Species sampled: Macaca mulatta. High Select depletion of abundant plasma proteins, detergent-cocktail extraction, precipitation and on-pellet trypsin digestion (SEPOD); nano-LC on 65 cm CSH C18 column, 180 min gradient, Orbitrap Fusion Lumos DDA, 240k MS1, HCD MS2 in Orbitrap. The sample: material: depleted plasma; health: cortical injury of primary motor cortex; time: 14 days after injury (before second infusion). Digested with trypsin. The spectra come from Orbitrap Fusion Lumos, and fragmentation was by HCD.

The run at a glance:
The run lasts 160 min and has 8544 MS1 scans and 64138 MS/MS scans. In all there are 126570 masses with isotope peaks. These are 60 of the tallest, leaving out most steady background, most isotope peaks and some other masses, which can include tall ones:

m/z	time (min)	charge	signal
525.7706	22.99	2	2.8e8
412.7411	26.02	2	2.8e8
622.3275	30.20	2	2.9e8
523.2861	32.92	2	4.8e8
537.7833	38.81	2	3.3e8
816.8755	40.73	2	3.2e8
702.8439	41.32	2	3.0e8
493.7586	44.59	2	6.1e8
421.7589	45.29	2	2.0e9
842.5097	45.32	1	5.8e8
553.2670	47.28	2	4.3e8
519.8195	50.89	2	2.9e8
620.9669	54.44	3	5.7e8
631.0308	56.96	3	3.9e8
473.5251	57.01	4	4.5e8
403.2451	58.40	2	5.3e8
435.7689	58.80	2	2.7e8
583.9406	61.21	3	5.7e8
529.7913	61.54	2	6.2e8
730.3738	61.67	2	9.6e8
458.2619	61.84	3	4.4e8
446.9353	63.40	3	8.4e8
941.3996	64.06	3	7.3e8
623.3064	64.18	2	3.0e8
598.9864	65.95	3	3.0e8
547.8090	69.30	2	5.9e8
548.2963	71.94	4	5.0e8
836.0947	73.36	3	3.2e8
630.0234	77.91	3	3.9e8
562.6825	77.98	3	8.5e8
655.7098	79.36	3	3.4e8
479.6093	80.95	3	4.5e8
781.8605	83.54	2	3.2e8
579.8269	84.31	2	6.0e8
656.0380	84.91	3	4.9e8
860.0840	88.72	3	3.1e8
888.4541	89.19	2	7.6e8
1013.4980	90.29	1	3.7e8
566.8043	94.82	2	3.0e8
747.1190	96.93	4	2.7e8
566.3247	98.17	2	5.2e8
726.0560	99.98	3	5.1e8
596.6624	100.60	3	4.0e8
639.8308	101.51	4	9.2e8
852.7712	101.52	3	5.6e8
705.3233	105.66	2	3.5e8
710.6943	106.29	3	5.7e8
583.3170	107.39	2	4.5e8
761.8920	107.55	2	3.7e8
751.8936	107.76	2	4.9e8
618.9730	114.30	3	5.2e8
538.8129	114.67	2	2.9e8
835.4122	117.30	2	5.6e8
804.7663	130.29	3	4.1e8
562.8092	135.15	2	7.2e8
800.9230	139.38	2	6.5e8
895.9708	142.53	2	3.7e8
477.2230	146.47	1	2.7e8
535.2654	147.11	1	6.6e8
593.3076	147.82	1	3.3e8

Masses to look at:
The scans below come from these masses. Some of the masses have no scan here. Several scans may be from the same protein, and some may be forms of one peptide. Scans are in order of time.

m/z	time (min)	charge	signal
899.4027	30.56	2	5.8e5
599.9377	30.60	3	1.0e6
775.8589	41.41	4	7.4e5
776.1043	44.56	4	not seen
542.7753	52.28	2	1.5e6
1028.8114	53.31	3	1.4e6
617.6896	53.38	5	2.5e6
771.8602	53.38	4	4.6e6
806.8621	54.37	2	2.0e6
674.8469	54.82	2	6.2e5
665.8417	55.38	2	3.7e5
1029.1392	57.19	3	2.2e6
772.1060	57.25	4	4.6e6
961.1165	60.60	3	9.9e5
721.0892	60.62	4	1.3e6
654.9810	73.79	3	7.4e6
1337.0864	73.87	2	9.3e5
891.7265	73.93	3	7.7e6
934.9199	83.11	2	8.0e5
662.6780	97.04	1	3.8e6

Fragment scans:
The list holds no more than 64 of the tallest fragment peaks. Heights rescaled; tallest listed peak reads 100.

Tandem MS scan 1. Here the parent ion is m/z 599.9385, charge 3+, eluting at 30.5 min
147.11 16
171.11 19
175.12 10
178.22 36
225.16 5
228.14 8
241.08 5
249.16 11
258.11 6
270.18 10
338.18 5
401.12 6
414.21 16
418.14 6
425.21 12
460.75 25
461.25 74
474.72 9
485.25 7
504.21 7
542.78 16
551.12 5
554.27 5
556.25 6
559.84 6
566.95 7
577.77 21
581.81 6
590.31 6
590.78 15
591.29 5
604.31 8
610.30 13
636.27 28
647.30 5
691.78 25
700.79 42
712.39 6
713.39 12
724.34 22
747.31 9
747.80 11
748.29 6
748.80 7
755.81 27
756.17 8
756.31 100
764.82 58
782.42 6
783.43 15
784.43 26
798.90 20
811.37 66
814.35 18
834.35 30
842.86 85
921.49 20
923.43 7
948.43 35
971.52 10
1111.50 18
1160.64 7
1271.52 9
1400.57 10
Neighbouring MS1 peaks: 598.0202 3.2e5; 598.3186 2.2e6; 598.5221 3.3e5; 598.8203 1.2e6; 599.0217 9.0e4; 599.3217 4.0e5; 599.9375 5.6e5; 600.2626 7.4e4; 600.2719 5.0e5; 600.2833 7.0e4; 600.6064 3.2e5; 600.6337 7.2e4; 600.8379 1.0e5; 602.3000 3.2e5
Call: LGVQEC[+57.0215]YHSNGQSYR, firm
Identified fragments:
ion	m/z
y12-NH3^2	756.31
y14^2	842.86
y7	811.37
y12^2	764.82
y11^2	700.79
y8	948.43
y14-NH3^2	834.35
y10^2	636.27
y12-H2O^2	755.81
y11-H2O^2	691.78
y6	724.34
b2	171.11
y13^2	814.35
y9	1111.50
y5	610.30
y3	425.21
b3	270.18
y11	1400.57
y1	175.12
y8^2	474.72
y10	1271.52
int VQ	228.14
y9^2	556.25
int QEC[+57.0215]	418.14
int QE	258.11
y2	338.18

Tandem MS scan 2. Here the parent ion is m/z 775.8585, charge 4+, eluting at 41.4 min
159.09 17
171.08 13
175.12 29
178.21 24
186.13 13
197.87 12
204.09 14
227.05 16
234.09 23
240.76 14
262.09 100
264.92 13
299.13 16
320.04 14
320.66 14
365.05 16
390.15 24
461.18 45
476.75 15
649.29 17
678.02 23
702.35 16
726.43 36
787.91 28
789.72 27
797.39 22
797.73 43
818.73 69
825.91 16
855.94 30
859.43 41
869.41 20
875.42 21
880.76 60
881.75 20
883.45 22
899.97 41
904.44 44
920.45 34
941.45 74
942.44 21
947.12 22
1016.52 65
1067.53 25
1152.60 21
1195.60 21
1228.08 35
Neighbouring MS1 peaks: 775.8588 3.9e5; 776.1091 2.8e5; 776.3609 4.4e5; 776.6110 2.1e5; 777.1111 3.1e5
Call: TC[+57.0215]QAWSSM[+15.9949]TPHSHSRTPENYPNGGLIR, good
Identified fragments:
ion	m/z
b2	262.09
y22^3	818.73
y18^2	1016.52
y23^3	880.76
b4	461.18
y24^3	904.44
y7	726.43
y15^2	855.94
y1	175.12
y21^3	789.72
b3	390.15
y18^3	678.02
a2	234.09
y25^3	947.12
Imm-W	159.09
int PHSHSR	702.35

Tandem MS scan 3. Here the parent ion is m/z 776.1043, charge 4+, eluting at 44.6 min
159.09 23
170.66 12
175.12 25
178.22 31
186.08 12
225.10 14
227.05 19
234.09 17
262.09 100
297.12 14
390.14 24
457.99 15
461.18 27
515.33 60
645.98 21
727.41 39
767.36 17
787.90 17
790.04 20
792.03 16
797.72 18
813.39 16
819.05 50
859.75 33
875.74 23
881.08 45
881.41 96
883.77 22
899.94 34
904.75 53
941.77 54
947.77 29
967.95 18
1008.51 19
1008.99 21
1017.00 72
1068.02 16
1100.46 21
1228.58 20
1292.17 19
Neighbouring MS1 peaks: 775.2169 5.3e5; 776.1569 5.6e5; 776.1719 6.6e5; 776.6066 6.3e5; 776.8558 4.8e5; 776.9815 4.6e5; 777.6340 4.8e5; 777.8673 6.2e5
Relative to scan 2, this peptide measures about 0.98 Da heavier. The peaks in common include scan 2's b2, b3, b4 and y1. Shifted by that mass, divided by the ion's charge: scan 2's y7 to 727.41, y18^2 to 1017.00, y21^3 to 790.04, y22^3 to 819.05, y23^3 to 881.08.
Call: TC[+57.0215]QAWSSM[+15.9949]TPHSHSRTPENYPN[+0.9840]GGLIR, tentative; TC[+57.0215]QAW[+15.9949]SSMTPHSHSRTPENYPN[+0.9840]GGLIR, speculative
Positional isomers that this scan does not fully resolve.
Identified fragments, assuming the first:
ion	m/z
b2	262.09
y23^3 isotope	881.41
y18^2	1017.00
y5	515.33
y24^3	904.75
y22^3	819.05
y23^3	881.08
y7	727.41
y16^2	899.94
b4	461.18
y1	175.12
b3	390.14
Imm-W	159.09
y17^3	645.98
y21^3	790.04
y14^2	787.90
a2	234.09

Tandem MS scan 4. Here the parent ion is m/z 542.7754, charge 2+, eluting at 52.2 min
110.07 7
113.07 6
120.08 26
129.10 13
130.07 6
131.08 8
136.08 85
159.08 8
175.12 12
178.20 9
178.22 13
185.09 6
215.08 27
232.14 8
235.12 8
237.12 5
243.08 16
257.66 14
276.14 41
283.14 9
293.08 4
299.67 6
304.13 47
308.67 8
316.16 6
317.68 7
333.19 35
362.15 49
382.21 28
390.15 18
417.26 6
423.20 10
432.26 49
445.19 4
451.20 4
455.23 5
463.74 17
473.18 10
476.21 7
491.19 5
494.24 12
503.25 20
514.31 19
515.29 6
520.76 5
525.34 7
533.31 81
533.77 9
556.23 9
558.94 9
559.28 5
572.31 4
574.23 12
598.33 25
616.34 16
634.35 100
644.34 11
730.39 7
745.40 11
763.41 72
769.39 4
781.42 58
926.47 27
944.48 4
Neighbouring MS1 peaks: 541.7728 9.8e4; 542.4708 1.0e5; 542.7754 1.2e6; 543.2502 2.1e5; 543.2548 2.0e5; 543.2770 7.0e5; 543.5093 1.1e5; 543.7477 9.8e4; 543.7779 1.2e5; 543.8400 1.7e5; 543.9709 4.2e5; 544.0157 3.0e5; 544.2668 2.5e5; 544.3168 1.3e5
Call: GTYFT[-18.0106]TVTGR, fair; GTYFTT[-18.0106]VTGR, speculative
Positional isomers that this scan does not fully resolve.
Identified fragments, assuming the first:
ion	m/z
Imm-Y	136.08
y5	533.31
y7	763.41
y4	432.26
b3-H2O	304.13
y3	333.19
y7^2	382.21
y8	926.47
Imm-F	120.08
y6-H2O	598.33
y8^2	463.74
y6	616.34
y1	175.12
y7-H2O	745.40
prec-H2O^2	533.77
y2	232.14
b2	159.08
y6^2	308.67
a2	131.08
y3-NH3	316.16
y5-H2O	515.29
y6-H2O^2	299.67
int T[-18.0106]T	185.09
y8-NH3^2	455.23
b4-H2O	451.20

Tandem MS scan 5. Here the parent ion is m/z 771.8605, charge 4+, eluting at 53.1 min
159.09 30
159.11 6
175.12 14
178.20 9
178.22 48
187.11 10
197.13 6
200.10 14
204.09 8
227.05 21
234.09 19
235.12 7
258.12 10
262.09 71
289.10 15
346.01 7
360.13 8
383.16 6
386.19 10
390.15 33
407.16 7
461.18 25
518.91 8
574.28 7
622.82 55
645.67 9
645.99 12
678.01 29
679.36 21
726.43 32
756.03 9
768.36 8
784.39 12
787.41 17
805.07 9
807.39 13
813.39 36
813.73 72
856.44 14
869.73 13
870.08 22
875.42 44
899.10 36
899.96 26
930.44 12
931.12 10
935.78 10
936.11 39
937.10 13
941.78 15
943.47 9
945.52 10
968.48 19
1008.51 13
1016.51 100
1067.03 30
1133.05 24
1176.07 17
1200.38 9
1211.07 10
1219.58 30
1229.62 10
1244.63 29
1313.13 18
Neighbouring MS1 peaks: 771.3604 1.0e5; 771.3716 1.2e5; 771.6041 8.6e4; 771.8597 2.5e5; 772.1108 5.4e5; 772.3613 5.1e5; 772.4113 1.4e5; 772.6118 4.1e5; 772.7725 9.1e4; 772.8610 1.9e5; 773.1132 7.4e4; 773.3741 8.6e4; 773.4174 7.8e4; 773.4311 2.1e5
Against scan 2, the neutral mass is about 15.99 Da lighter. The peaks in common include that scan's b2, b3, b4, y1, y7, y18^2 and y18^3. Moved by the same mass, divided by the ion's charge: that scan's y21^3 to 784.39, y22^3 to 813.39, y23^3 to 875.42, y24^3 to 899.10, y25^3 to 941.78.
Call: TC[+57.0215]QAWSSMTPHSHSRTPENYPNGGLIR, good
Identified fragments:
ion	m/z
y18^2	1016.51
y22^3 isotope	813.73
b2	262.09
y23^3	875.42
y24^3	899.10
y22^3	813.39
b3	390.15
y7	726.43
y22^2	1219.58
y19^2	1067.03
Imm-W	159.09
y18^3	678.01
b4	461.18
a2	234.09
y14^2	787.41
y21^2	1176.07
int C[+57.0215]Q	289.10
y25^3	941.78
int QA	200.10
y1	175.12
y21^3	784.39
y11	1229.62
y22-NH3^2	1211.07
int AW	258.12
int C[+57.0215]QA	360.13
int SSMT	407.16
int PH	235.12

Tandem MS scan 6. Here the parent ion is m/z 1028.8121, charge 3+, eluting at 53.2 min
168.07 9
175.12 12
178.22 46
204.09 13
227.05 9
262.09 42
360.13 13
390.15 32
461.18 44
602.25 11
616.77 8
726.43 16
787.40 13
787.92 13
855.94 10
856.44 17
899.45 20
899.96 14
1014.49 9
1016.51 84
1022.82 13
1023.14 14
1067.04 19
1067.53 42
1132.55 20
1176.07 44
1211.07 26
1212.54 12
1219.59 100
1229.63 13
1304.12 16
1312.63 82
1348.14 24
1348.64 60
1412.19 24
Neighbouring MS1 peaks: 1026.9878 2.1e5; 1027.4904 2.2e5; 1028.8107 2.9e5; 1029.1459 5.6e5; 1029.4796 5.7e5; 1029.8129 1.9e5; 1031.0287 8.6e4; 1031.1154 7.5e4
Same neutral mass as scan 5, at another charge and at about the same time. Shared peaks include scan 5's y1, y7, y11, y14^2, y18^2, y19^2, y21^2 and y22^2.
Call: TC[+57.0215]QAWSSMTPHSHSRTPENYPNGGLIR, firm
Identified fragments:
ion	m/z
y22^2	1219.59
y18^2	1016.51
y23^2	1312.63
y24^2 isotope	1348.64
y21^2	1176.07
b4	461.18
b2	262.09
y19^2 isotope	1067.53
b3	390.15
y22-NH3^2	1211.07
y25^2	1412.19
y24^2	1348.14
y16^2	899.45
y19^2	1067.04
y23-NH3^2	1304.12
y7	726.43
prec-NH3^3	1023.14
y14^2	787.40
y11	1229.63
prec-H2O^3	1022.82
int C[+57.0215]QA	360.13
y1	175.12
y15^2	855.94

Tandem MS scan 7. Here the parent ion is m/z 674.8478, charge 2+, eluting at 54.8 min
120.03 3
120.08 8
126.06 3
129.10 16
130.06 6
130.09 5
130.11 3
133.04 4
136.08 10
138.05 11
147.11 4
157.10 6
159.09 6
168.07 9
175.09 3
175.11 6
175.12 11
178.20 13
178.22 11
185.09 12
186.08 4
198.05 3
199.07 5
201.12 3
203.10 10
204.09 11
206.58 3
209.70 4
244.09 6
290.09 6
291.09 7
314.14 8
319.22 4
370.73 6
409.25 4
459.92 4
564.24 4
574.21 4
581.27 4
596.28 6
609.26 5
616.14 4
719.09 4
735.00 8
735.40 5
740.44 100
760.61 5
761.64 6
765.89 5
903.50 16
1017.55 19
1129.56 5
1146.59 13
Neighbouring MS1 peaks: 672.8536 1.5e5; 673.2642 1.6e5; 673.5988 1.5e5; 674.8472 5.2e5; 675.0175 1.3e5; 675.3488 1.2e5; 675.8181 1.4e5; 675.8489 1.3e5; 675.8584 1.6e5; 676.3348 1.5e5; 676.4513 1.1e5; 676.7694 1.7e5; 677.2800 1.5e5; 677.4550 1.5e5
Call: TTENYPNAGLIR, good
Identified fragments:
ion	m/z
y7	740.44
y9	1017.55
y8	903.50
y10	1146.59
b2-H2O	185.09
y1	175.12
Imm-Y	136.08
b2	203.10
b3-H2O	314.14
y7^2	370.73
a2	175.11
int EN	244.09
b5	609.26
y10-NH3	1129.56

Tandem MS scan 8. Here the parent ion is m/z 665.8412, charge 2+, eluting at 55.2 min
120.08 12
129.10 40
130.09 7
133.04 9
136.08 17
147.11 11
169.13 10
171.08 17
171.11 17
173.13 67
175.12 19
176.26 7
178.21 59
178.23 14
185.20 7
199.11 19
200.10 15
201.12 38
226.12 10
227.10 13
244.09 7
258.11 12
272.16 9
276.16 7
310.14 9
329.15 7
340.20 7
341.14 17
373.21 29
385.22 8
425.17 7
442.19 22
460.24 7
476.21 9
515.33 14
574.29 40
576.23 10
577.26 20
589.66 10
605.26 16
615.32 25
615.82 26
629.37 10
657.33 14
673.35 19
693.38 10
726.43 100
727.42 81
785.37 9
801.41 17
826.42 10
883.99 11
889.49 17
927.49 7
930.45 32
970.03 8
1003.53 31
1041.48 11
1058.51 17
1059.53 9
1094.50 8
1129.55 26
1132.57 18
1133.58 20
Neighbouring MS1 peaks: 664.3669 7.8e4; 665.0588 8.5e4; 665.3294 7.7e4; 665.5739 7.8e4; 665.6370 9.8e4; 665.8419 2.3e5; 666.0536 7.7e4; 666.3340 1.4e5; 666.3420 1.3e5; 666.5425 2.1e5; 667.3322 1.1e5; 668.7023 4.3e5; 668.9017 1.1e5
Call: TPENYPNGGLIR, firm
Identified fragments:
ion	m/z
y7	726.43
y9	1003.53
y11^2	615.32
b4	442.19
y10 isotope	1133.58
a5	577.26
y1	175.12
b2	199.11
y10	1132.57
y8	889.49
int PEN	341.14
Imm-Y	136.08
a2	171.11
b5	605.26
y5	515.33
prec-NH3^2	657.33
y6	629.37
b3-H2O	310.14
b4-NH3	425.17

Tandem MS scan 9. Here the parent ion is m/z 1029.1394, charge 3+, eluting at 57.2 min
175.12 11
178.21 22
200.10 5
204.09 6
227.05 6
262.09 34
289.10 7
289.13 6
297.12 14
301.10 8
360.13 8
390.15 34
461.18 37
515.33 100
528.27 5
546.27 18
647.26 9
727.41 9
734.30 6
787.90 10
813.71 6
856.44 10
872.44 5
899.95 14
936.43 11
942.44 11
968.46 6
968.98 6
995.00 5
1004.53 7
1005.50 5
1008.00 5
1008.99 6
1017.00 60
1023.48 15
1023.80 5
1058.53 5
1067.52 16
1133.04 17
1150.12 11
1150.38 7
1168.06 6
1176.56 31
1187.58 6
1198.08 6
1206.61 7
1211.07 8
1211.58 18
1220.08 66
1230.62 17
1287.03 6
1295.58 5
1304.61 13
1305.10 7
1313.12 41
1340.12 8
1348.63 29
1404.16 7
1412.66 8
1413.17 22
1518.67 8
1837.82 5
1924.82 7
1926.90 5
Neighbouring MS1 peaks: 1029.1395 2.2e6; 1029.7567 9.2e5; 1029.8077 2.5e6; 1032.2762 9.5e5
Relative to scan 6, the neutral mass is about 0.98 Da heavier. Recurring here: scan 6's b2, b3, b4 and y1. Moved by the same mass, divided by the ion's charge: scan 6's y7 to 727.41, y11 to 1230.62, y14^2 to 787.90, y15^2 to 856.44, y16^2 to 899.95.
Call: TC[+57.0215]QAWSSMTPHSHSRTPENYPN[+0.9840]GGLIR, firm
Identified fragments:
ion	m/z
y5	515.33
y22^2	1220.08
y18^2	1017.00
y23^2	1313.12
b4	461.18
b3	390.15
b2	262.09
y21^2	1176.56
y24^2	1348.63
y25^2 isotope	1413.17
y22-NH3^2	1211.58
y11	1230.62
y20^2	1133.04
y19^2	1067.52
y16^2	899.95
y23-NH3^2	1304.61
y1	175.12
y15^2	856.44
y14^2	787.90
y7	727.41
b5	647.26
y22-H2O^2	1211.07
y24-NH3^2	1340.12
int C[+57.0215]QA	360.13
y25^2	1412.66
y25-NH3^2	1404.16
int C[+57.0215]Q	289.10
y9	1004.53
b6	734.30
y21-NH3^2	1168.06
y18-H2O^2	1008.00
y19-H2O^2	1058.53
int QA	200.10

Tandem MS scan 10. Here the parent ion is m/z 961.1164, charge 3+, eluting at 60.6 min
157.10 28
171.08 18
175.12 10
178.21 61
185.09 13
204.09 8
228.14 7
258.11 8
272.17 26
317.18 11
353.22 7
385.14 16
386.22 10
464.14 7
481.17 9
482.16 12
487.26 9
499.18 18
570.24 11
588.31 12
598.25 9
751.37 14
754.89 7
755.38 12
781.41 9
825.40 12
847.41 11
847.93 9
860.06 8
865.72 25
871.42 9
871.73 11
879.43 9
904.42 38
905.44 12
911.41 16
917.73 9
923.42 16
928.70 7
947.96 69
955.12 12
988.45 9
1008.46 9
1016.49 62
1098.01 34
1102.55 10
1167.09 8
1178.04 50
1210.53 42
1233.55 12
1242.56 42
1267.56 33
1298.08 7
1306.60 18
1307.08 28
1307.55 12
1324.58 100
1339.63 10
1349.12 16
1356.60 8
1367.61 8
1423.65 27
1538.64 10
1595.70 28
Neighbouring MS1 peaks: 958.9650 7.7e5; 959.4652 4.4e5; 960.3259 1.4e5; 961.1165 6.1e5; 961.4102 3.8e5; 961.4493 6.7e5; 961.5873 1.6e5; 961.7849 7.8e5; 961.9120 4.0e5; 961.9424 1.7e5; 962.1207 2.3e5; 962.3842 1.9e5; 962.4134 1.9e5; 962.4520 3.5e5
Against scan 1, this peptide measures about 1083.53 Da heavier. Shared peaks include that scan's y1. Shifted by that mass, divided by the ion's charge: scan 1's y8^2 to 1016.49 (y18^2 here), y9^2 to 1098.01 (y19^2 here), y10^2 to 1178.04 (y20^2 here), y11^2 to 1242.56 (y21^2 here), y12^2 to 1306.60 (y22^2 here).
Call: LGVQEC[+57.0215]YHSNGQSYRGTYFTTVTGR, good
Identified fragments:
ion	m/z
y17^2	947.96
y18^2	1016.49
y20^2	1178.04
y21^2	1242.56
y23^3	904.42
y19^2	1098.01
y22^2	1306.60
y24^3	923.42
y21-H2O^2	1233.55
prec-H2O^3	955.12
y15^2	847.41
y10	1102.55
y1	175.12
y7	781.41
y22-NH3^2	1298.08
y13^2	754.89

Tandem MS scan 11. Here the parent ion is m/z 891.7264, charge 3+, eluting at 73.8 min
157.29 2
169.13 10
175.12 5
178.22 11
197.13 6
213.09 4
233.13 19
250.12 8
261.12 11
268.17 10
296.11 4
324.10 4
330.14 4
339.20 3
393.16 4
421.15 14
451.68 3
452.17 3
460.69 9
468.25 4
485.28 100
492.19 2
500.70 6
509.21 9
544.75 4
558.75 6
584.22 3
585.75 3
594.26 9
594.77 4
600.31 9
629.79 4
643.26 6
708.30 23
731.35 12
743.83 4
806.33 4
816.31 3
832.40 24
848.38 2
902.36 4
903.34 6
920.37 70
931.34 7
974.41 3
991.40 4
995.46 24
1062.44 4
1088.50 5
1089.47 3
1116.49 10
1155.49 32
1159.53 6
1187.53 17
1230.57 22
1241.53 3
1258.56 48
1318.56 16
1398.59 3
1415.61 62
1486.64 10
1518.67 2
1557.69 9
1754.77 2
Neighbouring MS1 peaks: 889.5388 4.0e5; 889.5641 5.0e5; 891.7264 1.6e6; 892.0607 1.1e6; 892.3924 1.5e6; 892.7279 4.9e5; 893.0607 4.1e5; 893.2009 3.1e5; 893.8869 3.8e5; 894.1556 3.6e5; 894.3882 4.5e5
Call: NYC[+57.0215]RNPDPVAAPYC[+57.0215]YTMDPNVR, firm
Identified fragments:
ion	m/z
y4	485.28
b7	920.37
y11	1415.61
b11	1258.56
y9	1155.49
y8	995.46
y7	832.40
y11^2	708.30
a11	1230.57
int PY-CO	233.13
b10	1187.53
y10	1318.56
int PYC[+57.0215]	421.15
y6	731.35
int PY	261.12
b9	1116.49
int PVA	268.17
y12	1486.64
int PV-CO	169.13
y5	600.31
b8^2	509.21
y13	1557.69
b7^2	460.69
a2	250.12
b9^2	558.75
a10	1159.53
int PV	197.13
b7-NH3	903.34
b8-NH3^2	500.70
y1	175.12
a9	1088.50
y4-NH3	468.25
int YC[+57.0215]	324.10
y12^2	743.83
b11^2	629.79
b7-H2O	902.36
int YC[+57.0215]-CO	296.11
int PD	213.09
int PYC[+57.0215]YTM	816.31
b10-NH3^2	585.75
b11-NH3	1241.53
b7-H2O^2	451.68
int PYC[+57.0215]Y	584.22
int PVAA	339.20
y11-NH3	1398.59
b7-NH3^2	452.17
int APYC[+57.0215]	492.19
b13	1518.67

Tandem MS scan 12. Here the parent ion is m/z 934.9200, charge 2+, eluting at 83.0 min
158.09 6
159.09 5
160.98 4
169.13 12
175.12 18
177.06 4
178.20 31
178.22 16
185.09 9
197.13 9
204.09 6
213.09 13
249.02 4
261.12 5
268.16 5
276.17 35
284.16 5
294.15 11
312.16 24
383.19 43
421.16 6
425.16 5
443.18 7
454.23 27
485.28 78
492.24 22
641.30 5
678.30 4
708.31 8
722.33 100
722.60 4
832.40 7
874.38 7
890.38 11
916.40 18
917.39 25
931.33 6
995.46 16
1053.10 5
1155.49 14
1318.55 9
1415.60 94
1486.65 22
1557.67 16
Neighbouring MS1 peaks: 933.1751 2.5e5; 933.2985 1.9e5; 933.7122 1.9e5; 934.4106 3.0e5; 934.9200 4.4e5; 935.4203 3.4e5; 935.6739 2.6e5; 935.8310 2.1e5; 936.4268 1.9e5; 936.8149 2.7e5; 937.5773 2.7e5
Against scan 11, this peptide measures about 804.33 Da lighter. Shared peaks include that scan's y7, y8, y9, y10, y11, y11^2, y12 and y13. Moved by the same mass: scan 11's b9 to 312.16 (b3 here), b10 to 383.19 (b4 here), b11 to 454.23 (b5 here).
Call: DPVAAPYC[+57.0215]YTMDPNVR, firm
Identified fragments:
ion	m/z
y11	1415.60
y4	485.28
b4	383.19
b5	454.23
b3	312.16
y12	1486.65
y1	175.12
y8	995.46
y13	1557.67
y9	1155.49
b2	213.09
int PV-CO	169.13
b3-H2O	294.15
int PV	197.13
a2	185.09
y10	1318.55
y11^2	708.31
y7	832.40
b8	874.38
int PYC[+57.0215]	421.16
y1-NH3	158.09
int PY	261.12
int PVA	268.16
a3	284.16

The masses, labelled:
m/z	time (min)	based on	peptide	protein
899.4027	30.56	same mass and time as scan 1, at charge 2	LGVQEC[+57.0215]YHSNGQSYR	LPA
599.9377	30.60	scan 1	LGVQEC[+57.0215]YHSNGQSYR	LPA
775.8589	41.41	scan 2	TC[+57.0215]QAWSSM[+15.9949]TPHSHSRTPENYPNGGLIR	LPA
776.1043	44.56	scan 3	TC[+57.0215]QAWSSM[+15.9949]TPHSHSRTPENYPN[+0.9840]GGLIR (site uncertain)	LPA
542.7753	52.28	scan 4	GTYFT[-18.0106]TVTGR (uncertain)	LPA, if the peptide is right
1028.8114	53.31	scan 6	TC[+57.0215]QAWSSMTPHSHSRTPENYPNGGLIR	LPA
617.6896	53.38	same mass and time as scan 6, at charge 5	TC[+57.0215]QAWSSMTPHSHSRTPENYPNGGLIR	LPA
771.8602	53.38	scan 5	TC[+57.0215]QAWSSMTPHSHSRTPENYPNGGLIR	LPA
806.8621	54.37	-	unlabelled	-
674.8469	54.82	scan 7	TTENYPNAGLIR	a variant or close relative of LPA
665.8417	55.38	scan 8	TPENYPNGGLIR	LPA
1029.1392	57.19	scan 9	TC[+57.0215]QAWSSMTPHSHSRTPENYPN[+0.9840]GGLIR	LPA
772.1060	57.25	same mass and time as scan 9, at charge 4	TC[+57.0215]QAWSSMTPHSHSRTPENYPN[+0.9840]GGLIR	LPA
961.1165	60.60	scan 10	LGVQEC[+57.0215]YHSNGQSYRGTYFTTVTGR	LPA
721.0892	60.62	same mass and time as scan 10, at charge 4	LGVQEC[+57.0215]YHSNGQSYRGTYFTTVTGR	LPA
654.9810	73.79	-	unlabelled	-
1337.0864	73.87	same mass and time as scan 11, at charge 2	NYC[+57.0215]RNPDPVAAPYC[+57.0215]YTMDPNVR	LPA
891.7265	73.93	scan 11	NYC[+57.0215]RNPDPVAAPYC[+57.0215]YTMDPNVR	LPA
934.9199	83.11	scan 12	DPVAAPYC[+57.0215]YTMDPNVR	LPA
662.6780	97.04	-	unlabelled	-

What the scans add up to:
- Scans 1, 2, 3, 5, 6, 7, 8, 9, 10, 11 and 12: 7 peptides of Apolipoprotein(a) (LPA, P14417) or of its close relatives. Scan 4 may belong here too.